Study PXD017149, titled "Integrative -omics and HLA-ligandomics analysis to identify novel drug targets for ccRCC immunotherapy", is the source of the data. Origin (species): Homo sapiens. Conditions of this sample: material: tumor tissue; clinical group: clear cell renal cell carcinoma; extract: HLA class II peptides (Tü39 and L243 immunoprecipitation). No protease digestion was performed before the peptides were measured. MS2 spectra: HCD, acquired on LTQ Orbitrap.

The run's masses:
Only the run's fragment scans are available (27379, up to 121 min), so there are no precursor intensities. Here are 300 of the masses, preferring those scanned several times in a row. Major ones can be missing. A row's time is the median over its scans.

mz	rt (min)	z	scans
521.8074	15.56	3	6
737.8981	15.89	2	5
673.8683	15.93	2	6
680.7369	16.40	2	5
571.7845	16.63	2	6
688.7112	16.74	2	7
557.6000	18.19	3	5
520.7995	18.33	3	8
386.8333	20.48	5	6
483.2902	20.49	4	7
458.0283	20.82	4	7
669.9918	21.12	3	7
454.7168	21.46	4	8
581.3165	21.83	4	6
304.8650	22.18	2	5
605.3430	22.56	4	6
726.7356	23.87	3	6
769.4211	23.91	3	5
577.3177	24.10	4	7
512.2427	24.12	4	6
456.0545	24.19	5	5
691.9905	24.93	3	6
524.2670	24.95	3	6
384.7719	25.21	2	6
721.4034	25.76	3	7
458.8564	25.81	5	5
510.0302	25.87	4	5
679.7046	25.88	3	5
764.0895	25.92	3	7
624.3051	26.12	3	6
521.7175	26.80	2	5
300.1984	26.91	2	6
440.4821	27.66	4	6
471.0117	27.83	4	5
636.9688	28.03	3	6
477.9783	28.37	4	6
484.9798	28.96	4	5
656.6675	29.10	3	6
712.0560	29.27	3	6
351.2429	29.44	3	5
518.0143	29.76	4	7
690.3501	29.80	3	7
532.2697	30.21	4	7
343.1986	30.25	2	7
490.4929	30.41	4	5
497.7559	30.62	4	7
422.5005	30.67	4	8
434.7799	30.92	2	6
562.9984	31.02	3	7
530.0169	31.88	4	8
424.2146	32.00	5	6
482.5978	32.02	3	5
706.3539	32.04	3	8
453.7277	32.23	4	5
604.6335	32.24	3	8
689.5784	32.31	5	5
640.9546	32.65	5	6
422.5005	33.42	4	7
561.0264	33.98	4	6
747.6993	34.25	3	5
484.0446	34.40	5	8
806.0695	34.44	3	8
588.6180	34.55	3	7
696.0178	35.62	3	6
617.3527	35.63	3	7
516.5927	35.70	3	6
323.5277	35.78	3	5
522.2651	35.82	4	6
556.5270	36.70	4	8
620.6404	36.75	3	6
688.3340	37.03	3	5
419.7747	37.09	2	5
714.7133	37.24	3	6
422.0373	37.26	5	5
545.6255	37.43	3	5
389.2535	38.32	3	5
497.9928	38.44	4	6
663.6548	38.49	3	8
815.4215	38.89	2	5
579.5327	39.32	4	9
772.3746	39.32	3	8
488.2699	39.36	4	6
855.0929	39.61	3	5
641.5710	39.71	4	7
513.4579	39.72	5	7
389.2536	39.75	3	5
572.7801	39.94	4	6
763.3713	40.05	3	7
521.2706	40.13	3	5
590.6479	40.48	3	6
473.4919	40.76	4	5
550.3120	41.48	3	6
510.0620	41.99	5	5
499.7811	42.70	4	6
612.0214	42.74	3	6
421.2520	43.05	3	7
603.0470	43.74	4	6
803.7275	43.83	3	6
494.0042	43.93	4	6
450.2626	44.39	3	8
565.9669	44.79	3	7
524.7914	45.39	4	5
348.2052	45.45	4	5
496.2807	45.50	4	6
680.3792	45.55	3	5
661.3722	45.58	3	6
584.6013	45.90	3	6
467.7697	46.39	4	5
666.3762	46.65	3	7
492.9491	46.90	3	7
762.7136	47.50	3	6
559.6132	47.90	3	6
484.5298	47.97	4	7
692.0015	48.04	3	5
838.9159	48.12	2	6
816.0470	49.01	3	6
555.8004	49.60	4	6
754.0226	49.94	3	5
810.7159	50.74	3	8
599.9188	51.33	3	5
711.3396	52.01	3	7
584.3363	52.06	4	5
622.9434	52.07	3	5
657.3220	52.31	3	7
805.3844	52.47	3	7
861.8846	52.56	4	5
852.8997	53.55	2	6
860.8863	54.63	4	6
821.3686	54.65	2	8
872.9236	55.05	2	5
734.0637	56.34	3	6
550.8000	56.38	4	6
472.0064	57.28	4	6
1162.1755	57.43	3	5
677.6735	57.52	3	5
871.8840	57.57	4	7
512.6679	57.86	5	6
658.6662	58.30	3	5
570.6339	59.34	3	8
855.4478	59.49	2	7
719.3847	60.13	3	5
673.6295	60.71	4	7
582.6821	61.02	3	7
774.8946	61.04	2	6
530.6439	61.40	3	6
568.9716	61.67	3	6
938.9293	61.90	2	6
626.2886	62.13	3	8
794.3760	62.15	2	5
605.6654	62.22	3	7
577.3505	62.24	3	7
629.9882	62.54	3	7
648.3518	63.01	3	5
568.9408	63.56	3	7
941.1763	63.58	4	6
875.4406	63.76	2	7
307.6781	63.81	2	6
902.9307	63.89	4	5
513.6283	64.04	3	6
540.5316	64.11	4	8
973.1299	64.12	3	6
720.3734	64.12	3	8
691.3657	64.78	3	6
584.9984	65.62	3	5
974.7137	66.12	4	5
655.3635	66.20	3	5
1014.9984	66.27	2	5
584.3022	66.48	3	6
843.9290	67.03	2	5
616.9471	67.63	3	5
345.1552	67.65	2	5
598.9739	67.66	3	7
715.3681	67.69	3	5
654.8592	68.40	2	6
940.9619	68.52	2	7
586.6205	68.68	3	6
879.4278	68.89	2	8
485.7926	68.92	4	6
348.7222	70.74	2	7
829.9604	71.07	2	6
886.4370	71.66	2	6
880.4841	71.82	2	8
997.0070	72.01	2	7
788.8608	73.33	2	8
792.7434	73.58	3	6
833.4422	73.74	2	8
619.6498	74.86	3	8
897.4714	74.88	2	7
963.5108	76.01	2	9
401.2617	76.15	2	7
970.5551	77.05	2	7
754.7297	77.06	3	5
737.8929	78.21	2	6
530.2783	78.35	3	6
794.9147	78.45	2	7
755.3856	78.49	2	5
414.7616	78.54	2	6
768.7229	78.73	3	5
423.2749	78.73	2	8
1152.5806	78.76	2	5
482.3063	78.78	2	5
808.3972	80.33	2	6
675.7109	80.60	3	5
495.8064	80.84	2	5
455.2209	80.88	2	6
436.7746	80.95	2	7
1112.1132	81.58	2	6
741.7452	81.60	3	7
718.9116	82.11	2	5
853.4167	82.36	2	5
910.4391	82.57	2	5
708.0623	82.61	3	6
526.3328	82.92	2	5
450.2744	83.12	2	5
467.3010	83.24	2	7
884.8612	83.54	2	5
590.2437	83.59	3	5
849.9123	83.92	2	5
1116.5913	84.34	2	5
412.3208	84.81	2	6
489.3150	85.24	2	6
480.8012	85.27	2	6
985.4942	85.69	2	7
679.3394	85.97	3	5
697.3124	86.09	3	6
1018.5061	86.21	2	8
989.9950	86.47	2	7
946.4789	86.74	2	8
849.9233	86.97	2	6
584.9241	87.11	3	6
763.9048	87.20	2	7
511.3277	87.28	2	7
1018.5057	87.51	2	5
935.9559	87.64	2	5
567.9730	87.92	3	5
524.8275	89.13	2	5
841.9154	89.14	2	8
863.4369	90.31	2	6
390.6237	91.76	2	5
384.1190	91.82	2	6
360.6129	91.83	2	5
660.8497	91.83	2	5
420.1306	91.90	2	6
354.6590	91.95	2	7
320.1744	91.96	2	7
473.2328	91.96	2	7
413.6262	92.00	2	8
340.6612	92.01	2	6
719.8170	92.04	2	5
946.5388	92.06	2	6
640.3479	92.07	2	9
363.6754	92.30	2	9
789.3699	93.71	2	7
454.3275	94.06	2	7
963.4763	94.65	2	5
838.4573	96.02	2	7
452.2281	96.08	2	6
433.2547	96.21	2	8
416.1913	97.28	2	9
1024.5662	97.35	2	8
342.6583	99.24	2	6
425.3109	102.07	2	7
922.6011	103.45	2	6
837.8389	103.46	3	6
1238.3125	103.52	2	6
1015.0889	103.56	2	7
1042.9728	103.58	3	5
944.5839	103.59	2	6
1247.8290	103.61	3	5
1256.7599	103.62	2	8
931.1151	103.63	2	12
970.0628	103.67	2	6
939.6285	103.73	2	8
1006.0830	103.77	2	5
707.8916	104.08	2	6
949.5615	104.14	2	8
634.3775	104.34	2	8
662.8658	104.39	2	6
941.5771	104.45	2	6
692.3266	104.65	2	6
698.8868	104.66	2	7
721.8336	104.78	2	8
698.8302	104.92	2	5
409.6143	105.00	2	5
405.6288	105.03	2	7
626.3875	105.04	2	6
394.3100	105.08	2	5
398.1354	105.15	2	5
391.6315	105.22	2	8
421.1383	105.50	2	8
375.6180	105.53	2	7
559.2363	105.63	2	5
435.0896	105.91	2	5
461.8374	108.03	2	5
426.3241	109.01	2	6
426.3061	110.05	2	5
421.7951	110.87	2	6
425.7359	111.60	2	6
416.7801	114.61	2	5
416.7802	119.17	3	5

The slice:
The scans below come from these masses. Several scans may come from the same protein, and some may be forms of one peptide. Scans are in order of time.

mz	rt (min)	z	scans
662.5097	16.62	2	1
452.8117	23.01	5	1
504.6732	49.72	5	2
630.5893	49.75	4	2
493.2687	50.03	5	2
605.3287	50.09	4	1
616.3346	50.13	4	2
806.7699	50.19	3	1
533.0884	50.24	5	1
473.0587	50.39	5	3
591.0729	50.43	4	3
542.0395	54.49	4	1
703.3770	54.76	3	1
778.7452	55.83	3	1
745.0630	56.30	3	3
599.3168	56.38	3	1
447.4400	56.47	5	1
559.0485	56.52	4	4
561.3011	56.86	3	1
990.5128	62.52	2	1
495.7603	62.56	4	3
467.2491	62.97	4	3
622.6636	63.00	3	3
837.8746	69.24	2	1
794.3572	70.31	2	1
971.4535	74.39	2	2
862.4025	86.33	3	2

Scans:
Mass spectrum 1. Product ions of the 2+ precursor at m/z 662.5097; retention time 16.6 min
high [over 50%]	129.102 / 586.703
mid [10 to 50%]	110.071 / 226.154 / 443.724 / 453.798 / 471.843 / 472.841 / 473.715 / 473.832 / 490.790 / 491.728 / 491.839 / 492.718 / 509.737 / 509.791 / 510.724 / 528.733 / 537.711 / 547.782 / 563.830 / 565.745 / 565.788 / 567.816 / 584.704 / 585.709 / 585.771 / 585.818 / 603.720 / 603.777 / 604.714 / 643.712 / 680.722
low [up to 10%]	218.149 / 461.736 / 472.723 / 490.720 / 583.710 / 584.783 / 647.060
Likeliest peptide: unidentified

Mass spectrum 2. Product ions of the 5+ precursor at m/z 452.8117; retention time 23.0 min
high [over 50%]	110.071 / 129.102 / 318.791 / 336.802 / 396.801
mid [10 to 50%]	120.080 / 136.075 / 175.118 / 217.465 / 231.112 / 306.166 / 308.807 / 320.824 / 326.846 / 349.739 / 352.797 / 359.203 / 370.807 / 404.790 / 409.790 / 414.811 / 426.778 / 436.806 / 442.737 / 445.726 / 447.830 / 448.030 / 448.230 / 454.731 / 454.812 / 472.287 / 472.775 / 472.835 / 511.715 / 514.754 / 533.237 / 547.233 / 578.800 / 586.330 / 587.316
Likeliest peptide: no peptide assigned

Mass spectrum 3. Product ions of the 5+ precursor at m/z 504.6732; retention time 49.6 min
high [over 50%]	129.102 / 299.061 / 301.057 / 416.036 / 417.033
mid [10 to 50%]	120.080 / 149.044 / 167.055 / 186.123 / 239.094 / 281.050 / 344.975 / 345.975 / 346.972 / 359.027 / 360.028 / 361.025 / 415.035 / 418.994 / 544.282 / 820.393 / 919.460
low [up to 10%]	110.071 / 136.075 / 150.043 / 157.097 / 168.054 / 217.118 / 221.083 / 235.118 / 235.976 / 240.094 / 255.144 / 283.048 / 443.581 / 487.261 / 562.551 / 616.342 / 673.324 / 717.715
Likeliest peptide: GKSPEDLERLLPHKVFEGNRPT
Match confidence: 90%
From: Glucose-6-phosphate isomerase (GPI, P06744)
Ion assignments:
- y2+ +PT, 217.118
- y4+ +NR, 487.261
- y5+ +G, 544.282
- y6+ +E, 673.324
- y7+ +F, 820.393
- y8+ +V, 919.460
- b2+ +GK, 186.123
- b16+++, 616.342
- b3-H2O+, 255.144
- imm(H), 110.071
- imm(F), 120.080

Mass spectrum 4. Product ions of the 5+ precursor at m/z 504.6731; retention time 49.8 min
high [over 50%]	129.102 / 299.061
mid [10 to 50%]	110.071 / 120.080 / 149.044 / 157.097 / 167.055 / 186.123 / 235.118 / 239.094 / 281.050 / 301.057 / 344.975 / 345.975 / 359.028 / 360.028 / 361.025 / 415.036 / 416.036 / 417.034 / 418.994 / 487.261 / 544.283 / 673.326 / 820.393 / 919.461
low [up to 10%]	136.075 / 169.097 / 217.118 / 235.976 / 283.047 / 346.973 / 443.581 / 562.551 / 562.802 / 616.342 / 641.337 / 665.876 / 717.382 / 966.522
Same precursor as scan 3 and at about the same time. Shared peaks include that scan's b2+, b16+++, y2+, y4+, y5+, y6+, y7+ and y8+.
Likeliest peptide: GKSPEDLERLLPHKVFEGNRPT
Match confidence: 90%
From: Glucose-6-phosphate isomerase (GPI, P06744)
Ion assignments:
- y2+ +PT, 217.118
- y4+ +NR, 487.261
- y5+ +G, 544.283
- y6+ +E, 673.326
- y7+ +F, 820.393
- y8+ +V, 919.461
- y11++ +PHK, 641.337
- y18+++, 717.382
- b2+ +GK, 186.123
- b16+++, 616.342
- b2-NH3+, 169.097
- imm(H), 110.071
- imm(F), 120.080

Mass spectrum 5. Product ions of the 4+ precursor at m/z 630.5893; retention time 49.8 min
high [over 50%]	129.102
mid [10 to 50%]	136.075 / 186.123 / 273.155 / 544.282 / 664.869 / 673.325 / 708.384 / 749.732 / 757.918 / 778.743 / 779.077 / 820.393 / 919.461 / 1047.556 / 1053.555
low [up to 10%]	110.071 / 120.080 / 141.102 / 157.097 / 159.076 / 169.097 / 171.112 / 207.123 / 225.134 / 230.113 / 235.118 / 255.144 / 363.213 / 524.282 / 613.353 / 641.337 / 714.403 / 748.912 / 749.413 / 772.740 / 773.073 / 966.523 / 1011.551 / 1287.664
Same neutral mass as scan 4, at another charge and at about the same time. Shared peaks include scan 4's b2+, y5+, y6+, y7+, y8+ and y11++.
Likeliest peptide: GKSPEDLERLLPHKVFEGNRPT
Match confidence: 90%
From: Glucose-6-phosphate isomerase (GPI, P06744)
Ion assignments:
- y5+, 544.282
- y6+ +E, 673.325
- y7+ +F, 820.393
- y8+ +V, 919.461
- y9+ +K, 1047.556
- y9++, 524.282
- y11++ +PH, 641.337
- y19+++, 749.732
- y20+++ +S, 778.743
- b2+ +GK, 186.123
- b3+ +S, 273.155
- b2-NH3+, 169.097
- b3-H2O+, 255.144
- int. PH-CO, 207.123
- int. PH, 235.118
- int. PHK, 363.213
- imm(H), 110.071
- imm(F), 120.080
- y20+++ iso1, 779.077

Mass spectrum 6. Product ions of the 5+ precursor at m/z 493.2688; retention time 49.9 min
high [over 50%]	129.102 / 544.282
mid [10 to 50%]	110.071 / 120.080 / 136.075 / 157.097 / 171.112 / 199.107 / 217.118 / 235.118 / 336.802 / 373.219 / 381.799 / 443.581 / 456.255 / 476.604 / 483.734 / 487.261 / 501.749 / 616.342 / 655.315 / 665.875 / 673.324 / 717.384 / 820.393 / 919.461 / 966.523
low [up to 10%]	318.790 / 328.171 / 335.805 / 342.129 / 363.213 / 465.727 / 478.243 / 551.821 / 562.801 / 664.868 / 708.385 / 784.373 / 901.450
Compared with scan 5, this peptide measures about 57.02 Da lighter. The peaks in common include scan 5's y5+, y6+, y7+ and y8+.
Likeliest peptide: KSPEDLERLLPHKVFEGNRPT
Match confidence: 99%
From: Glucose-6-phosphate isomerase (GPI, P06744)
Ion assignments:
- y2+ +PT, 217.118
- y3+ +R, 373.219
- y4+ +N, 487.261
- y5+ +G, 544.282
- y6+ +E, 673.324
- y7+ +F, 820.393
- y8+ +V, 919.461
- y18+++, 717.384
- b3++ +KSP, 157.097
- b8++, 478.243
- b12++, 708.385
- y6-H2O+, 655.315
- y8-H2O+, 901.450
- b2-NH3+, 199.107
- int. PH, 235.118
- int. GNR, 328.171
- int. PED, 342.129
- int. PHK, 363.213
- imm(H), 110.071
- imm(F), 120.080

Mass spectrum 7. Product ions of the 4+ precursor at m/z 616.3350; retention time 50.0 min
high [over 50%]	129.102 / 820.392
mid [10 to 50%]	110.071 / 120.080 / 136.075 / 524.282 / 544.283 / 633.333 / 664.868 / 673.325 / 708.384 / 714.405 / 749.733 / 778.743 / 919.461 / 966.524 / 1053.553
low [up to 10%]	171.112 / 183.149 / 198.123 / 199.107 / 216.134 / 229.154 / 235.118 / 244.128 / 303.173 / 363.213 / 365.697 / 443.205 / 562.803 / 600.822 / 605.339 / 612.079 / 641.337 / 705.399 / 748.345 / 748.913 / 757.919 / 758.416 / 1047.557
Same neutral mass as scan 6, in a different charge state and at about the same time. The peaks in common include scan 6's b12++, y5+, y6+, y7+ and y8+.
Likeliest peptide: KSPEDLERLLPHKVFEGNRPT
Match confidence: 90%
From: Glucose-6-phosphate isomerase (GPI, P06744)
Ion assignments:
- y5+, 544.283
- y6+ +E, 673.325
- y7+ +F, 820.392
- y8+ +V, 919.461
- y9+ +K, 1047.557
- y9++, 524.282
- y11++ +PH, 641.337
- y19+++, 749.733
- y20+++ +S, 778.743
- b2+ +KS, 216.134
- b12++, 708.384
- b2-H2O+, 198.123
- b2-NH3+, 199.107
- prec-NH3++++, 612.079
- int. PH, 235.118
- int. PHK, 363.213
- imm(H), 110.071
- imm(F), 120.080

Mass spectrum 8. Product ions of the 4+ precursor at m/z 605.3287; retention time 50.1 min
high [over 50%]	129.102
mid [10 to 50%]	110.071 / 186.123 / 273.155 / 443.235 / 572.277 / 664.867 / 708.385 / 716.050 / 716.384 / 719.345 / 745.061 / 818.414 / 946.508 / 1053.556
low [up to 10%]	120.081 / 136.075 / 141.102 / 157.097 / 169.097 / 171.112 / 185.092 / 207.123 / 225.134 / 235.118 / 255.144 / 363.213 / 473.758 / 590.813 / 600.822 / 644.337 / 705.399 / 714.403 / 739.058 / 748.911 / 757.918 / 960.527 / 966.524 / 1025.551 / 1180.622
Against scan 5, the neutral mass is about 101.04 Da lighter. Recurring here: scan 5's b2+ and b3+. Moved by the same mass: that scan's y5+ to 443.235 (y4+ here), y6+ to 572.277 (y5+ here), y7+ to 719.345 (y6+ here), y8+ to 818.414 (y7+ here), y9+ to 946.508 (y8+ here).
Likeliest peptide: GKSPEDLERLLPHKVFEGNRP
Match confidence: 99%
From: Glucose-6-phosphate isomerase (GPI, P06744)
Ion assignments:
- y4+, 443.235
- y5+ +E, 572.277
- y6+ +F, 719.345
- y7+ +V, 818.414
- y8+ +K, 946.508
- y8++, 473.758
- y10+ +PH, 1180.622
- y10++, 590.813
- y16++, 960.527
- y18+++ +PE, 716.050
- y19+++ +S, 745.061
- b2+ +GK, 186.123
- b3+ +S, 273.155
- b19+++, 716.384
- b2-NH3+, 169.097
- b3-H2O+, 255.144
- prec-H2O++++, 600.822
- int. SP-CO, 157.097
- int. SP, 185.092
- int. PH-CO, 207.123
- int. PH, 235.118
- int. PHK, 363.213
- imm(H), 110.071
- imm(F), 120.081

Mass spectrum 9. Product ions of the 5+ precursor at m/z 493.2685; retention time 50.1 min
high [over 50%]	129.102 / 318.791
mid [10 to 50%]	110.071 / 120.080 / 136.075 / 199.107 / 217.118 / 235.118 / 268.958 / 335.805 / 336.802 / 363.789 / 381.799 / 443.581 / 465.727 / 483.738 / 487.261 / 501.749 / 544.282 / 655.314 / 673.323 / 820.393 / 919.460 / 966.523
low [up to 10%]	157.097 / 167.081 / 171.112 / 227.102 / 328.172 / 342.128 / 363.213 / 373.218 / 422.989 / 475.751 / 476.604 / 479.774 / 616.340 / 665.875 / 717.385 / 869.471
Same precursor as scan 6 and at about the same time. Recurring here: that scan's y2+, y3+, y4+, y5+, y6+, y7+, y8+ and y18+++.
Likeliest peptide: KSPEDLERLLPHKVFEGNRPT
Match confidence: 90%
From: Glucose-6-phosphate isomerase (GPI, P06744)
Ion assignments:
- y2+ +PT, 217.118
- y3+ +R, 373.218
- y4+ +N, 487.261
- y5+ +G, 544.282
- y6+ +E, 673.323
- y7+ +F, 820.393
- y8+ +V, 919.460
- y18+++, 717.385
- b3++ +KSP, 157.097
- y6-H2O+, 655.314
- b2-NH3+, 199.107
- int. GNR, 328.172
- int. PED, 342.128
- int. PHK, 363.213
- imm(H), 110.071
- imm(F), 120.080

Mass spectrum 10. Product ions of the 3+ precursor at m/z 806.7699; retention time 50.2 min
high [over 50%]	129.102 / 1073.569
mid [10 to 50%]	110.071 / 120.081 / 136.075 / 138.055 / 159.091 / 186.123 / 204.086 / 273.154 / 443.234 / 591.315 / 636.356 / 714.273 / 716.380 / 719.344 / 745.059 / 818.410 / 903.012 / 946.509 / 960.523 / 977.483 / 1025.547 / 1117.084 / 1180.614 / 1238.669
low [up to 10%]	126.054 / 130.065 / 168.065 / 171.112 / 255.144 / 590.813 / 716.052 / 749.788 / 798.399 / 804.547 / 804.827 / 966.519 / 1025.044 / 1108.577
Same neutral mass as scan 8, in a different charge state and at about the same time. The peaks in common include that scan's y6+, y7+, y8+, y10+, y10++, y16++, y18+++ and y19+++.
Likeliest peptide: GKSPEDLERLLPHKVFEGNRP
Match confidence: 99%
From: Glucose-6-phosphate isomerase (GPI, P06744)
Ion assignments:
- y4+, 443.234
- y6+ +FE, 719.344
- y7+ +V, 818.410
- y8+ +K, 946.509
- y10+ +PH, 1180.614
- y10++, 590.813
- y15++, 903.012
- y16++ +D, 960.523
- y17++ +E, 1025.044
- y18++ +P, 1073.569
- y18+++, 716.052
- y19++ +S, 1117.084
- y19+++, 745.059
- b2+ +GK, 186.123
- b3+ +S, 273.154
- b11+, 1238.669
- b3-H2O+, 255.144
- imm(H), 110.071
- imm(F), 120.081
- y10++ iso1, 591.315
- y18+++ iso1, 716.380
- y17++ iso1, 1025.547

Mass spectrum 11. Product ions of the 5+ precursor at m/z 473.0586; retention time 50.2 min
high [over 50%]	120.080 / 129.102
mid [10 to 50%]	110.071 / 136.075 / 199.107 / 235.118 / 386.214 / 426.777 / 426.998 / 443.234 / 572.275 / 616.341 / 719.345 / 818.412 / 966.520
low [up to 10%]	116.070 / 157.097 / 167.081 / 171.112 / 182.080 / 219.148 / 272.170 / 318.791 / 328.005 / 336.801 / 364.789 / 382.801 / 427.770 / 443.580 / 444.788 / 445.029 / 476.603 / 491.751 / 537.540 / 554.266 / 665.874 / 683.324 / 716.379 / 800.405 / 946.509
Relative to scan 8, this peptide measures about 57.03 Da lighter. The peaks in common include scan 8's y4+, y5+, y6+, y7+ and y8+.
Likeliest peptide: KSPEDLERLLPHKVFEGNRP
Match confidence: 90%
From: Glucose-6-phosphate isomerase (GPI, P06744)
Ion assignments:
- y1+ +P, 116.070
- y2+ +R, 272.170
- y3+ +N, 386.214
- y4+ +G, 443.234
- y5+ +E, 572.275
- y6+ +F, 719.345
- y7+ +V, 818.412
- y8+ +K, 946.509
- b3++ +KSP, 157.097
- y5-H2O+, 554.266
- y7-H2O+, 800.405
- b2-NH3+, 199.107
- int. PH, 235.118
- imm(H), 110.071
- imm(F), 120.080

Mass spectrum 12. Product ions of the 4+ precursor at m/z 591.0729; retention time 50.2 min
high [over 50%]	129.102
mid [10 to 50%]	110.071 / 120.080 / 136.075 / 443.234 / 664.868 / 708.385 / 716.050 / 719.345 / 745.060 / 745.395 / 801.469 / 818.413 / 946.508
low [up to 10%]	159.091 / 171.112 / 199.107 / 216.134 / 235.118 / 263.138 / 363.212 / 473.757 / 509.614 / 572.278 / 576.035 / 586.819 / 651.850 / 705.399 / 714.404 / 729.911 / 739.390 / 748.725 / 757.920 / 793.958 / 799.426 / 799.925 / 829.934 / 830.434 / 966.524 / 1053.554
The same neutral mass as scan 11, in a different charge state and at about the same time. Recurring here: scan 11's y4+, y5+, y6+, y7+ and y8+.
Likeliest peptide: KSPEDLERLLPHKVFEGNRP
Match confidence: 90%
From: Glucose-6-phosphate isomerase (GPI, P06744)
Ion assignments:
- y4+, 443.234
- y5+ +E, 572.278
- y6+ +F, 719.345
- y7+ +V, 818.413
- y8+ +K, 946.508
- y8++, 473.757
- y18+++, 716.050
- y19+++ +S, 745.060
- b2+ +KS, 216.134
- b12++, 708.385
- b2-NH3+, 199.107
- prec-NH3++++, 586.819
- int. PH, 235.118
- int. PHK, 363.212
- imm(H), 110.071
- imm(F), 120.080
- y19+++ iso1, 745.395

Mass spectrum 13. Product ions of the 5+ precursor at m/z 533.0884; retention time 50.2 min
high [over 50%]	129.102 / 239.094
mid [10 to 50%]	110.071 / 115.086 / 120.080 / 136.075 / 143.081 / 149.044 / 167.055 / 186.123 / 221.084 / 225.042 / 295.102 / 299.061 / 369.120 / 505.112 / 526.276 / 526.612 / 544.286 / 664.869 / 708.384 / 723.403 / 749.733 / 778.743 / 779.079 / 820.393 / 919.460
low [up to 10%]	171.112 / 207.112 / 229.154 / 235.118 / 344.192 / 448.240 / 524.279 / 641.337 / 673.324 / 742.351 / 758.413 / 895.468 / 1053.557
Compared with scan 3, this peptide measures about 142.08 Da heavier. Shared peaks include that scan's y5+, y6+, y7+ and y8+.
Likeliest peptide: AAGKSPEDLERLLPHKVFEGNRPT
Match confidence: 90%
From: Glucose-6-phosphate isomerase (GPI, P06744)
Ion assignments:
- y5+, 544.286
- y6+ +E, 673.324
- y7+ +F, 820.393
- y8+ +V, 919.460
- y9++ +K, 524.279
- y19+++, 749.733
- y20+++ +S, 778.743
- b2+ +AA, 143.081
- y5-H2O+, 526.276
- a2+, 115.086
- int. AGKS, 344.192
- imm(H), 110.071
- imm(F), 120.080
- y20+++ iso1, 779.079

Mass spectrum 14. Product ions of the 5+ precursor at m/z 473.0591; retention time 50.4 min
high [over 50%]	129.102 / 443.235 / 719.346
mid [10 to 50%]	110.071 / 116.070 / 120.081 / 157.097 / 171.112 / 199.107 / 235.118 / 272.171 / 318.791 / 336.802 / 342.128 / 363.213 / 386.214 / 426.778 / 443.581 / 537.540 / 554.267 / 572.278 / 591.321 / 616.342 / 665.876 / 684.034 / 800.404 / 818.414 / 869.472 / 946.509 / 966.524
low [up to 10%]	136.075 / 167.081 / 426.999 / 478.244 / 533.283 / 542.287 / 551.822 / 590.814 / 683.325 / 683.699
The same precursor as scan 11 and at about the same time. The peaks in common include that scan's y1+, y2+, y3+, y4+, y5+, y6+, y7+ and y8+.
Likeliest peptide: KSPEDLERLLPHKVFEGNRP
Match confidence: 99%
From: Glucose-6-phosphate isomerase (GPI, P06744)
Ion assignments:
- y1+ +P, 116.070
- y2+ +R, 272.171
- y3+ +N, 386.214
- y4+ +G, 443.235
- y5+ +E, 572.278
- y6+ +F, 719.346
- y7+ +V, 818.414
- y8+ +K, 946.509
- y9++ +H, 542.287
- y10++ +P, 590.814
- y17+++, 683.699
- b3++ +KSP, 157.097
- b8++, 478.244
- y5-H2O+, 554.267
- y7-H2O+, 800.404
- y9-H2O++, 533.283
- b2-NH3+, 199.107
- int. PH, 235.118
- int. PED, 342.128
- int. PHK, 363.213
- imm(H), 110.071
- imm(F), 120.081
- y10++ iso1, 591.321
- y17+++ iso1, 684.034

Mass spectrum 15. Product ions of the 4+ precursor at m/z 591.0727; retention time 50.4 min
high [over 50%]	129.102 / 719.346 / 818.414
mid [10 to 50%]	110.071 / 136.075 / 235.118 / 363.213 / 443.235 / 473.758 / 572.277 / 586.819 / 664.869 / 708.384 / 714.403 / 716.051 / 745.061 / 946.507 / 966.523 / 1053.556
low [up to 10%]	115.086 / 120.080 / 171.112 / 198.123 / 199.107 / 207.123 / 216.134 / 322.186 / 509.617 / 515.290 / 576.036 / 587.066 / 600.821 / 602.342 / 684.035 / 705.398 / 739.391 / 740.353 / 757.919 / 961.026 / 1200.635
Same precursor as scan 12 and at about the same time. Shared peaks include scan 12's y4+, y5+, y6+, y7+, y8+, y8++, y18+++ and y19+++.
Likeliest peptide: KSPEDLERLLPHKVFEGNRP
Match confidence: 90%
From: Glucose-6-phosphate isomerase (GPI, P06744)
Ion assignments:
- y4+, 443.235
- y5+ +E, 572.277
- y6+ +F, 719.346
- y7+ +V, 818.414
- y8+ +K, 946.507
- y8++, 473.758
- y15+++, 602.342
- y18+++ +PED, 716.051
- y19+++ +S, 745.061
- b2+ +KS, 216.134
- b12++, 708.384
- b13+++ +K, 515.290
- b2-H2O+, 198.123
- b2-NH3+, 199.107
- prec-NH3++++, 586.819
- int. PH-CO, 207.123
- int. PH, 235.118
- int. PHK, 363.213
- int. PEDLER, 740.353
- imm(H), 110.071
- imm(F), 120.080
- prec-NH3++++ iso1, 587.066

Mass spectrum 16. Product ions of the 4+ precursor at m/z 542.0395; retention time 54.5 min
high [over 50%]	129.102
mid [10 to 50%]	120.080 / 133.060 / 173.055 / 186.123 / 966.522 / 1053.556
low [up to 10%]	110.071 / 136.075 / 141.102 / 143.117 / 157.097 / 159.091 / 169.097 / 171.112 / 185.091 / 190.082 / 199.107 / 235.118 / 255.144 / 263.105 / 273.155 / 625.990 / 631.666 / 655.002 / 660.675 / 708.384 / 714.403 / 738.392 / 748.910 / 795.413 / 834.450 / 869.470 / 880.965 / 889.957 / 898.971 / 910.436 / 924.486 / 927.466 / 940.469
Compared with scan 8, the neutral mass is about 253.16 Da lighter. Shared peaks include scan 8's b2+ and b3+. Moved by the same mass, divided by the ion's charge: that scan's y4+ to 190.082 (y2+ here), y10+ to 927.466 (y8+ here), y18+++ to 631.666 (y16+++ here), y19+++ to 660.675 (y17+++ here).
Likeliest peptide: GKSPEDLERLLPHKVFEGN
Match confidence: 90%
From: Glucose-6-phosphate isomerase (GPI, P06744)
Ion assignments:
- y1+ +N, 133.060
- y2+ +G, 190.082
- y8+, 927.466
- y16+++, 631.666
- y17+++ +S, 660.675
- b2+ +GK, 186.123
- b3+ +S, 273.155
- y2-NH3+, 173.055
- y8-NH3+, 910.436
- y15-NH3++, 889.957
- b2-NH3+, 169.097
- b3-H2O+, 255.144
- int. SP-CO, 157.097
- int. SP, 185.091
- int. PH, 235.118
- int. PHKVFE, 738.392
- imm(H), 110.071
- imm(F), 120.080

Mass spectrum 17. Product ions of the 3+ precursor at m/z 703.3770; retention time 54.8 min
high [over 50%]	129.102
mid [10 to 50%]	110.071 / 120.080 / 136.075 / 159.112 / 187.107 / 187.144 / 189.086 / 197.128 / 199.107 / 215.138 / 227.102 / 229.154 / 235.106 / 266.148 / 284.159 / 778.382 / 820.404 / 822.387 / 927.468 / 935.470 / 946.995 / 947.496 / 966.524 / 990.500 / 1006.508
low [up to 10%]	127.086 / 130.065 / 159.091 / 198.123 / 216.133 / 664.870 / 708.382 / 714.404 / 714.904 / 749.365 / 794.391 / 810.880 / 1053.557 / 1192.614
Likeliest peptide: KSPEDLERLLPHKVFEGN
Match confidence: 60%
From: Glucose-6-phosphate isomerase (GPI, P06744), if the peptide is right
Ion assignments:
- y8+, 927.468
- y16++, 946.995
- y17++ +S, 990.500
- b2+ +KS, 216.133
- b12++, 708.382
- b2-H2O+, 198.123
- b2-NH3+, 199.107
- imm(H), 110.071
- imm(F), 120.080
- y16++ iso1, 947.496

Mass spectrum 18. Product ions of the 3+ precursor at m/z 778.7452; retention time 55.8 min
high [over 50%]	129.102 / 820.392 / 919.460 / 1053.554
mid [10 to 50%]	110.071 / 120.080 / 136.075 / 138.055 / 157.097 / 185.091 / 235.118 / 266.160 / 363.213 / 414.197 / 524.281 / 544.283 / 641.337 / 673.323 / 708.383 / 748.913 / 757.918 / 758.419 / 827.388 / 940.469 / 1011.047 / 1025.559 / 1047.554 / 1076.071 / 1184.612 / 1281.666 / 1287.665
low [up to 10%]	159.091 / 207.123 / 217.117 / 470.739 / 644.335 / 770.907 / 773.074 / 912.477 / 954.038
Relative to scan 9, the neutral mass is about 128.09 Da lighter. The peaks in common include scan 9's y2+, y5+, y6+, y7+ and y8+.
Likeliest peptide: SPEDLERLLPHKVFEGNRPT
Match confidence: 99%
From: Glucose-6-phosphate isomerase (GPI, P06744)
Ion assignments:
- y2+ +PT, 217.117
- y5+ +GNR, 544.283
- y6+ +E, 673.323
- y7+ +F, 820.392
- y8+ +V, 919.460
- y9+ +K, 1047.554
- y9++, 524.281
- y10+ +H, 1184.612
- y11+ +P, 1281.666
- y11++, 641.337
- y17++, 1011.047
- b2+ +SP, 185.091
- b7+, 827.388
- b7++, 414.197
- b8+ +L, 940.469
- b8++, 470.739
- b9+ +L, 1053.554
- b11+ +PH, 1287.665
- b11++, 644.335
- b12++ +K, 708.383
- b13++ +V, 757.918
- b13-H2O++, 748.913
- a2+, 157.097
- a8+, 912.477
- a9+, 1025.559
- prec-NH3+++, 773.074
- int. PH-CO, 207.123
- int. PH, 235.118
- int. HK, 266.160
- int. PHK, 363.213
- imm(H), 110.071
- imm(F), 120.080
- b13++ iso1, 758.419

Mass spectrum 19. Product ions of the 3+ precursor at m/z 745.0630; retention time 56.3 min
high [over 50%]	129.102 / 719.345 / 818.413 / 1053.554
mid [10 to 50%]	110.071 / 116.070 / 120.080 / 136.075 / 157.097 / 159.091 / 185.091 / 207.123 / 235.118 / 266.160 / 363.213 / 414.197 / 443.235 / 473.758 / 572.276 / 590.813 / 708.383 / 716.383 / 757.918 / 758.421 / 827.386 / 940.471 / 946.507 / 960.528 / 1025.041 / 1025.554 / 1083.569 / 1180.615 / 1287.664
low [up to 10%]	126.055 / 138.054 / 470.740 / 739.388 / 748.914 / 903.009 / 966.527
Relative to scan 18, the neutral mass is about 101.05 Da lighter. Recurring here: scan 18's b7+, b7++, b8+, b8++, b9+, b11+, b12++ and b13++. Moved by the same mass: that scan's y2+ to 116.070 (y1+ here), y5+ to 443.235 (y4+ here), y6+ to 572.276 (y5+ here), y7+ to 719.345 (y6+ here), y8+ to 818.413 (y7+ here).
Likeliest peptide: SPEDLERLLPHKVFEGNRP
Match confidence: 99%
From: Glucose-6-phosphate isomerase (GPI, P06744)
Ion assignments:
- y1+ +P, 116.070
- y4+ +GNR, 443.235
- y5+ +E, 572.276
- y6+ +F, 719.345
- y7+ +V, 818.413
- y8+ +K, 946.507
- y8++, 473.758
- y9+ +H, 1083.569
- y10+ +P, 1180.615
- y10++, 590.813
- y15++, 903.009
- y16++ +D, 960.528
- y17++ +E, 1025.041
- b2+ +SP, 185.091
- b7+, 827.386
- b7++, 414.197
- b8+ +L, 940.471
- b8++, 470.740
- b9+ +L, 1053.554
- b11+ +PH, 1287.664
- b12++ +K, 708.383
- b13++ +V, 757.918
- b13-H2O++, 748.914
- a2+, 157.097
- a9+, 1025.554
- prec-NH3+++, 739.388
- int. PH-CO, 207.123
- int. PH, 235.118
- int. HK, 266.160
- int. PHK, 363.213
- imm(H), 110.071
- imm(F), 120.080
- b13++ iso1, 758.421

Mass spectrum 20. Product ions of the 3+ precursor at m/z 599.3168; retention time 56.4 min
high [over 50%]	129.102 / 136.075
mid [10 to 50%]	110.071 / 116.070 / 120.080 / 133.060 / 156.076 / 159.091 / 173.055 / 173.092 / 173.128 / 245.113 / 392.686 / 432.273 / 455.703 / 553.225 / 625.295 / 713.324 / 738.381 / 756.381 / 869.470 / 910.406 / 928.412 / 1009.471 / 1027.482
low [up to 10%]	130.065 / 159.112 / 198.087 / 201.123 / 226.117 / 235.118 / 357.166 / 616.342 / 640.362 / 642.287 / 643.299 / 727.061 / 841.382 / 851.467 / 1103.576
Likeliest peptide: EDLERLLPHKVFEGN
Match confidence: 90%
From: Glucose-6-phosphate isomerase (GPI, P06744)
Ion assignments:
- y1+ +N, 133.060
- b5+, 643.299
- b6+ +L, 756.381
- b7+ +L, 869.470
- b9+ +PH, 1103.576
- b10++ +K, 616.342
- y2-NH3+, 173.055
- b5-H2O+, 625.295
- b6-H2O+, 738.381
- b7-H2O+, 851.467
- imm(H), 110.071
- imm(F), 120.080

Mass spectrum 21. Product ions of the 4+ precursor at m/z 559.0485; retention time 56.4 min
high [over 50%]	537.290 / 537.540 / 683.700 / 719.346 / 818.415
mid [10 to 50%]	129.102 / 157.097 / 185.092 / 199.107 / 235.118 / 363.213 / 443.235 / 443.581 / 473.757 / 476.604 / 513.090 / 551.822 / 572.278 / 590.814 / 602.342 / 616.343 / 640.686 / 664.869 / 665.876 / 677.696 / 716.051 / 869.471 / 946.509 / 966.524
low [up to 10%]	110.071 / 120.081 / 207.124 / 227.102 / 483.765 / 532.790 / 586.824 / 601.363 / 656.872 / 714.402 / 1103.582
The same neutral mass as scan 19, in a different charge state and at about the same time. Recurring here: that scan's b2+, y4+, y5+, y6+, y7+, y8+, y8++ and y10++.
Likeliest peptide: SPEDLERLLPHKVFEGNRP
Match confidence: 99%
From: Glucose-6-phosphate isomerase (GPI, P06744)
Ion assignments:
- y4+, 443.235
- y5+ +E, 572.278
- y6+ +F, 719.346
- y7+ +V, 818.415
- y8+ +K, 946.509
- y8++, 473.757
- y10++ +PH, 590.814
- y15+++, 602.342
- y16+++ +D, 640.686
- y17+++ +E, 683.700
- y18+++ +P, 716.051
- y18++++, 537.290
- b2+ +SP, 185.092
- a2+, 157.097
- int. PE-CO, 199.107
- int. PH-CO, 207.124
- int. PE, 227.102
- int. PH, 235.118
- int. PHK, 363.213
- imm(H), 110.071
- imm(F), 120.081
- y18++++ iso1, 537.540

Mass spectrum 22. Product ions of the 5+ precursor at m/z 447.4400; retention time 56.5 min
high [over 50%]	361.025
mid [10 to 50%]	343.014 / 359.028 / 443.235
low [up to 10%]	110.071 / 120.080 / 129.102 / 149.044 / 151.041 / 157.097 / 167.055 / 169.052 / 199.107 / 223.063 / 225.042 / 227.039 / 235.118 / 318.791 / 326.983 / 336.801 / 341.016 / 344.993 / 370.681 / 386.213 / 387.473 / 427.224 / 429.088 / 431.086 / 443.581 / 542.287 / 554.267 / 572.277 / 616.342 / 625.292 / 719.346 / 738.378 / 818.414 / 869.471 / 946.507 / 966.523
Same neutral mass as scan 21, at another charge and at about the same time. The peaks in common include that scan's y4+, y5+, y6+, y7+ and y8+.
Likeliest peptide: SPEDLERLLPHKVFEGNRP
Match confidence: 90%
From: Glucose-6-phosphate isomerase (GPI, P06744)
Ion assignments:
- y3+ +NRP, 386.213
- y4+ +G, 443.235
- y5+ +E, 572.277
- y6+ +F, 719.346
- y7+ +V, 818.414
- y8+ +K, 946.507
- y9++ +H, 542.287
- y5-H2O+, 554.267
- a2+, 157.097
- imm(H), 110.071
- imm(F), 120.080

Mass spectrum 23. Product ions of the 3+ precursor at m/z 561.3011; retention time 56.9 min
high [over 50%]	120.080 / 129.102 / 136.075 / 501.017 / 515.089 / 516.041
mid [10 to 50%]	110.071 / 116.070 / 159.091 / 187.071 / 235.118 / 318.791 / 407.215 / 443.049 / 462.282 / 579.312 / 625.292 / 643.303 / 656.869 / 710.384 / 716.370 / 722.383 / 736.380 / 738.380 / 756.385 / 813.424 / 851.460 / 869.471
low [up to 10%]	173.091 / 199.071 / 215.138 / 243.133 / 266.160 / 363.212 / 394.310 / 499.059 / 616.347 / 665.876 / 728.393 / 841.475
Against scan 20, this peptide measures about 114.05 Da lighter. Shared peaks include scan 20's b5+, b6+, b7+ and b10++.
Likeliest peptide: EDLERLLPHKVFEG
Match confidence: 99%
From: Glucose-6-phosphate isomerase (GPI, P06744)
Ion assignments:
- y5+, 579.312
- y6+ +H, 716.370
- y7+ +P, 813.424
- y7++, 407.215
- b5+, 643.303
- b6+ +L, 756.385
- b7+ +L, 869.471
- b10++ +PHK, 616.347
- b11++ +V, 665.876
- y2-H2O+, 187.071
- b5-H2O+, 625.292
- b6-H2O+, 738.380
- b7-H2O+, 851.460
- b11-H2O++, 656.869
- a6+, 728.393
- a7+, 841.475
- int. LE-CO, 215.138
- int. PH, 235.118
- int. LE, 243.133
- int. HK, 266.160
- int. PHK, 363.212
- int. PHKV, 462.282
- imm(H), 110.071
- imm(F), 120.080

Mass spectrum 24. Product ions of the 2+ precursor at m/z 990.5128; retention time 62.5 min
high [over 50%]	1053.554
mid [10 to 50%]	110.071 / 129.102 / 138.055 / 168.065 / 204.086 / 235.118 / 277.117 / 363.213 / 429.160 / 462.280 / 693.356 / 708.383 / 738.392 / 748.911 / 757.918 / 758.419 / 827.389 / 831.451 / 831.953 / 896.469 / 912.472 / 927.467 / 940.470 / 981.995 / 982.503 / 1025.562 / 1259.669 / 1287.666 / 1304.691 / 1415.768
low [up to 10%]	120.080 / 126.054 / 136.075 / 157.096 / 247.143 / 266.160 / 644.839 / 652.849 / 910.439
Relative to scan 20, the neutral mass is about 184.08 Da heavier. Shifted by that mass, divided by the ion's charge: scan 20's b5+ to 827.389 (b7+ here), b6+ to 940.470 (b8+ here), b7+ to 1053.554 (b9+ here), b9+ to 1287.666 (b11+ here), b10++ to 708.383 (b12++ here).
Likeliest peptide: SPEDLERLLPHKVFEGN
Match confidence: 99%
From: Glucose-6-phosphate isomerase (GPI, P06744)
Ion assignments:
- y6+, 693.356
- y8+ +PH, 927.467
- b4+, 429.160
- b7+ +LER, 827.389
- b8+ +L, 940.470
- b9+ +L, 1053.554
- b11+ +PH, 1287.666
- b12+ +K, 1415.768
- b12++, 708.383
- b13++ +V, 757.918
- b14++ +F, 831.451
- y8-NH3+, 910.439
- b13-H2O++, 748.911
- a2+, 157.096
- a8+, 912.472
- a9+, 1025.562
- a11+, 1259.669
- prec-NH3++, 981.995
- int. PH, 235.118
- int. VF, 247.143
- int. HK, 266.160
- int. FE, 277.117
- int. PHK, 363.213
- int. PHKV, 462.280
- int. PHKVFE, 738.392
- imm(H), 110.071
- imm(F), 120.080
- b13++ iso1, 758.419
- b14++ iso1, 831.953
- prec-NH3++ iso1, 982.503

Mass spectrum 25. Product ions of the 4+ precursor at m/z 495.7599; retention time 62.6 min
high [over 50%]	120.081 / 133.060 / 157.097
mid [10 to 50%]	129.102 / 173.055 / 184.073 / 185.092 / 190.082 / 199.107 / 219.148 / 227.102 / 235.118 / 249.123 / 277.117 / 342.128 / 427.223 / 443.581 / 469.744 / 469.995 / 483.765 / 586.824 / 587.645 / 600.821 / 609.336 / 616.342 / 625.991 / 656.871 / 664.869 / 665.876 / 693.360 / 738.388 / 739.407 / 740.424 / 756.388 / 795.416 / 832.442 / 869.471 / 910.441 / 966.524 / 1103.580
Compared with scan 22, the neutral mass is about 253.15 Da lighter. Moved by the same mass: that scan's y3+ to 133.060 (y1+ here), y4+ to 190.082 (y2+ here), y8+ to 693.360 (y6+ here).
Likeliest peptide: SPEDLERLLPHKVFEGN
Match confidence: 90%
From: Glucose-6-phosphate isomerase (GPI, P06744)
Ion assignments:
- y1+ +N, 133.060
- y2+ +G, 190.082
- y6+, 693.360
- b2+ +SP, 185.092
- y2-NH3+, 173.055
- y8-NH3+, 910.441
- a2+, 157.097
- int. PED, 342.128
- int. PHKVFE, 738.388
- imm(F), 120.081

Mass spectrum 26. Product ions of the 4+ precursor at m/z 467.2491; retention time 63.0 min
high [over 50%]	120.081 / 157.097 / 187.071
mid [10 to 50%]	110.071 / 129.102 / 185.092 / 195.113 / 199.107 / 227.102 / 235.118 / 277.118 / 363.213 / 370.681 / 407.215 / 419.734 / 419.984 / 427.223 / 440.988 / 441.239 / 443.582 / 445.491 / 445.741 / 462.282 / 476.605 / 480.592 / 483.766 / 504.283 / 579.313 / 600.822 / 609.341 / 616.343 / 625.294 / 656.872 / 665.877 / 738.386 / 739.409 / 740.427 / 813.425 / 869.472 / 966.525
Against scan 23, the neutral mass is about 184.09 Da heavier. The peaks in common include that scan's y5+, y7+ and y7++.
Likeliest peptide: SPEDLERLLPHKVFEG
Match confidence: 60%
From: Glucose-6-phosphate isomerase (GPI, P06744), if the peptide is right
Ion assignments:
- y5+, 579.313
- y7+ +PH, 813.425
- y7++, 407.215
- y15++++, 445.491
- b2+ +SP, 185.092
- y2-H2O+, 187.071
- a2+, 157.097
- int. PHK, 363.213
- int. PHKV, 462.282
- int. KVFE, 504.283
- imm(H), 110.071
- imm(F), 120.081
- y15++++ iso1, 445.741

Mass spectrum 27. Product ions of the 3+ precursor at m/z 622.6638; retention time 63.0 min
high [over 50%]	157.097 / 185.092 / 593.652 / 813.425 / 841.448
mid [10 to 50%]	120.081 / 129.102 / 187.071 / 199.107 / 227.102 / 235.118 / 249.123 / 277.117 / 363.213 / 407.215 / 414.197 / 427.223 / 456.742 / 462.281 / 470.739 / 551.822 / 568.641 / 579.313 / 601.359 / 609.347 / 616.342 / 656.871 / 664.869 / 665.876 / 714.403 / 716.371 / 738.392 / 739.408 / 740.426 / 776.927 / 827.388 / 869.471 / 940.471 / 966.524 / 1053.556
Compared with scan 24, the neutral mass is about 114.04 Da lighter. Recurring here: scan 24's b7+, b8+ and b9+. Shifted by that mass: that scan's y6+ to 579.313 (y5+ here), y8+ to 813.425 (y7+ here).
Likeliest peptide: SPEDLERLLPHKVFEG
Match confidence: 90%
From: Glucose-6-phosphate isomerase (GPI, P06744)
Ion assignments:
- y5+, 579.313
- y6+ +H, 716.371
- y7+ +P, 813.425
- y7++, 407.215
- y13++, 776.927
- y14++ +E, 841.448
- y15+++ +P, 593.652
- b2+ +SP, 185.092
- b7+, 827.388
- b7++, 414.197
- b8+ +L, 940.471
- b8++, 470.739
- b9+ +L, 1053.556
- y2-H2O+, 187.071
- a2+, 157.097
- int. PE-CO, 199.107
- int. PE, 227.102
- int. PH, 235.118
- int. FE-CO, 249.123
- int. FE, 277.117
- int. PHK, 363.213
- int. PHKV, 462.281
- int. PHKVF, 609.347
- int. PHKVFE, 738.392
- imm(F), 120.081

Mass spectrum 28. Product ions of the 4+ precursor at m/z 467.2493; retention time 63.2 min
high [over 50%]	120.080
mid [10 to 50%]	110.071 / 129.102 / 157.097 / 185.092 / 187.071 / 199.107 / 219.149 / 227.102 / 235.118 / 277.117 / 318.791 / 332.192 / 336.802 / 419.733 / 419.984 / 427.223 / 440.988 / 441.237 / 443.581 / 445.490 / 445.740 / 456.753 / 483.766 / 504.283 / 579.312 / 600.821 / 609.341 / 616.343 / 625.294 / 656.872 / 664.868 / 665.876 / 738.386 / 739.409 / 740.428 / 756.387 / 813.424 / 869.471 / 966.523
Same neutral mass as scan 27, in a different charge state and at about the same time. The peaks in common include scan 27's b2+, y5+ and y7+.
Likeliest peptide: SPEDLERLLPHKVFEG
Match confidence: 60%
From: Glucose-6-phosphate isomerase (GPI, P06744), if the peptide is right
Ion assignments:
- y5+, 579.312
- y7+ +PH, 813.424
- y15++++, 445.490
- b2+ +SP, 185.092
- y2-H2O+, 187.071
- a2+, 157.097
- int. KVFE, 504.283
- imm(H), 110.071
- imm(F), 120.080
- y15++++ iso1, 445.740

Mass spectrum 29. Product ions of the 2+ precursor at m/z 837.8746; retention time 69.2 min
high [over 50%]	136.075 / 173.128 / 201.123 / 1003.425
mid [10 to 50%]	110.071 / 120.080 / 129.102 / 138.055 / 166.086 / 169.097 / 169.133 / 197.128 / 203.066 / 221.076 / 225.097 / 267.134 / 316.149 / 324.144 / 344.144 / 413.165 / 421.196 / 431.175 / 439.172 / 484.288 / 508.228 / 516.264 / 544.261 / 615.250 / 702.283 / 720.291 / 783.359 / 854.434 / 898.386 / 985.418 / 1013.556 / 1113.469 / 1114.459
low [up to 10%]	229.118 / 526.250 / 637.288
Likeliest peptide: SLDDLQPWHSFGADS
Match confidence: 99%
From: Amyloid-beta precursor protein (APP, P05067)
Ion assignments:
- y2+ +DS, 221.076
- y7+, 720.291
- y9+ +PW, 1003.425
- b2+ +SL, 201.123
- b3+ +D, 316.149
- b4+ +D, 431.175
- b5+ +L, 544.261
- y2-H2O+, 203.066
- y7-H2O+, 702.283
- y9-H2O+, 985.418
- y10-H2O+, 1113.469
- y10-NH3+, 1114.459
- b4-H2O+, 413.165
- b5-H2O+, 526.250
- a2+, 173.128
- a5+, 516.264
- int. HS, 225.097
- int. LD, 229.118
- int. WH, 324.144
- int. LDD, 344.144
- int. PWH, 421.196
- int. PWHS, 508.228
- imm(H), 110.071
- imm(F), 120.080

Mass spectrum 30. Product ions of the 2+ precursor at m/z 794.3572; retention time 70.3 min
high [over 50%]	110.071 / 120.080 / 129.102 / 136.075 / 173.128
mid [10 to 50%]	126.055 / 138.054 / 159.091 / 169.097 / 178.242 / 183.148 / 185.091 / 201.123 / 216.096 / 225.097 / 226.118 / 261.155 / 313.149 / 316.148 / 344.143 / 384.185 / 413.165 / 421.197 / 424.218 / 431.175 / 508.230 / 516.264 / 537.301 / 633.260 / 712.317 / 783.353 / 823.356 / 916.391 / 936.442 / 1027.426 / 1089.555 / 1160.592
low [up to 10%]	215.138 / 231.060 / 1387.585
Compared with scan 29, the neutral mass is about 87.03 Da lighter. The peaks in common include that scan's b2+, b3+ and b4+. Shifted by that mass: scan 29's y7+ to 633.260 (y6+ here), y9+ to 916.391 (y8+ here).
Likeliest peptide: SLDDLQPWHSFGAD
Match confidence: 90%
From: Amyloid-beta precursor protein (APP, P05067)
Ion assignments:
- y6+, 633.260
- y8+ +PW, 916.391
- y12+, 1387.585
- b2+ +SL, 201.123
- b3+ +D, 316.148
- b4+ +D, 431.175
- y9-NH3+, 1027.426
- b4-H2O+, 413.165
- a2+, 173.128
- int. HS, 225.097
- int. QP, 226.118
- int. DD, 231.060
- int. LDD, 344.143
- int. PWH, 421.197
- int. PWHS, 508.230
- int. PWHSFG, 712.317
- imm(H), 110.071
- imm(F), 120.080
- imm(W), 159.091

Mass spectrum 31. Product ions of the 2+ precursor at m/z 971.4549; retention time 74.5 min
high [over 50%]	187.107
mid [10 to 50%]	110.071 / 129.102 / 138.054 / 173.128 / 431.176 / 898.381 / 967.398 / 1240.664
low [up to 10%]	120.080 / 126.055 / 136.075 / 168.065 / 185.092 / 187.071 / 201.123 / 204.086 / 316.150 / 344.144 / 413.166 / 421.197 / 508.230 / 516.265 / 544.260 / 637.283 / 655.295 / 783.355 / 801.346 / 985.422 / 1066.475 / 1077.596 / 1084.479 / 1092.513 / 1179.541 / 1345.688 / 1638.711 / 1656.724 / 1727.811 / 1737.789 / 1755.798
Relative to scan 29, this peptide measures about 267.16 Da heavier. Recurring here: scan 29's b2+, b3+, b4+ and b5+.
Likeliest peptide: SLDDLQPWHSFGADSVPA
Match confidence: 90%
From: Amyloid-beta precursor protein (APP, P05067)
Ion assignments:
- y2+ +PA, 187.107
- b2+ +SL, 201.123
- b3+ +D, 316.150
- b4+ +D, 431.176
- b5+ +L, 544.260
- b9+, 1092.513
- b10+ +S, 1179.541
- b15+, 1656.724
- b16+ +V, 1755.798
- b4-H2O+, 413.166
- b6-NH3+, 655.295
- b15-H2O+, 1638.711
- b16-H2O+, 1737.789
- a2+, 173.128
- a5+, 516.265
- int. AD, 187.071
- int. LDD, 344.144
- int. PWH, 421.197
- int. PWHS, 508.230
- imm(H), 110.071
- imm(F), 120.080

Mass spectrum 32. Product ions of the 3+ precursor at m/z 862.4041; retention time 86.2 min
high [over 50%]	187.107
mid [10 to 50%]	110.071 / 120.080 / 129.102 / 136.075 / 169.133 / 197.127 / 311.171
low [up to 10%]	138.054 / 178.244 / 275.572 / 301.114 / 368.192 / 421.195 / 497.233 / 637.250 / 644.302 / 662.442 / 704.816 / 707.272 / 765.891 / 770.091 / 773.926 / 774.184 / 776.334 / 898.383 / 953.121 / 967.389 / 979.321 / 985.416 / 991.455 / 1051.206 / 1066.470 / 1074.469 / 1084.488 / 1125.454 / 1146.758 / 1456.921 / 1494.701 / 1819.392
Likeliest peptide: PVNGEFSLDDLQPWHSFGADSVPA
Match confidence: 90%
From: Amyloid-beta precursor protein (APP, P05067)
Ion assignments:
- y2+ +PA, 187.107
- b2+ +PV, 197.127
- b3+ +N, 311.171
- b4+ +G, 368.192
- b5+ +E, 497.233
- b6+ +F, 644.302
- b10+, 1074.469
- y14-NH3+, 1494.701
- a2+, 169.133
- int. NGE, 301.114
- int. PWH, 421.195
- imm(H), 110.071
- imm(F), 120.080

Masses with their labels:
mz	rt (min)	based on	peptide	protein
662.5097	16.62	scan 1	unknown	-
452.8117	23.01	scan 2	unknown	-
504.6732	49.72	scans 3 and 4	GKSPEDLERLLPHKVFEGNRPT	GPI
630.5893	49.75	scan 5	GKSPEDLERLLPHKVFEGNRPT	GPI
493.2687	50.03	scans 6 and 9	KSPEDLERLLPHKVFEGNRPT	GPI
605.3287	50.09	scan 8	GKSPEDLERLLPHKVFEGNRP	GPI
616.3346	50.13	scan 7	KSPEDLERLLPHKVFEGNRPT	GPI
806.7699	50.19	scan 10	GKSPEDLERLLPHKVFEGNRP	GPI
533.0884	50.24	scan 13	AAGKSPEDLERLLPHKVFEGNRPT	GPI
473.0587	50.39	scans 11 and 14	KSPEDLERLLPHKVFEGNRP	GPI
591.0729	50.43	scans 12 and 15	KSPEDLERLLPHKVFEGNRP	GPI
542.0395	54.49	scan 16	GKSPEDLERLLPHKVFEGN	GPI
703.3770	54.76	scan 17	KSPEDLERLLPHKVFEGN (uncertain)	GPI, if the peptide is right
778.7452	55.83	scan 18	SPEDLERLLPHKVFEGNRPT	GPI
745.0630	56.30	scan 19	SPEDLERLLPHKVFEGNRP	GPI
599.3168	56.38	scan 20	EDLERLLPHKVFEGN	GPI
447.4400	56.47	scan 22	SPEDLERLLPHKVFEGNRP	GPI
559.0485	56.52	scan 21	SPEDLERLLPHKVFEGNRP	GPI
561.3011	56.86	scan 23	EDLERLLPHKVFEG	GPI
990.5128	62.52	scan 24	SPEDLERLLPHKVFEGN	GPI
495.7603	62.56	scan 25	SPEDLERLLPHKVFEGN	GPI
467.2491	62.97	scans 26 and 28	SPEDLERLLPHKVFEG (uncertain)	GPI, if the peptide is right
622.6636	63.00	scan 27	SPEDLERLLPHKVFEG	GPI
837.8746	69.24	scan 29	SLDDLQPWHSFGADS	APP
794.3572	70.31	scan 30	SLDDLQPWHSFGAD	APP
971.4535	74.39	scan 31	SLDDLQPWHSFGADSVPA	APP
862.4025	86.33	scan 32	PVNGEFSLDDLQPWHSFGADSVPA	APP

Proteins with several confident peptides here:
- Scans 3, 4, 5, 6, 7, 8, 9, 10, 11, 12, 13, 14, 15, 16, 18, 19, 20, 21, 22, 23, 24, 25 and 27: 12 peptides of Glucose-6-phosphate isomerase (GPI, P06744). These scans cover residues 451-474 of its 558 residues. Scans 17, 26 and 28 may belong here too.
- Scans 29, 30, 31 and 32: 4 peptides of Amyloid-beta precursor protein (APP, P05067). These scans cover residues 608-631 of its 770 residues.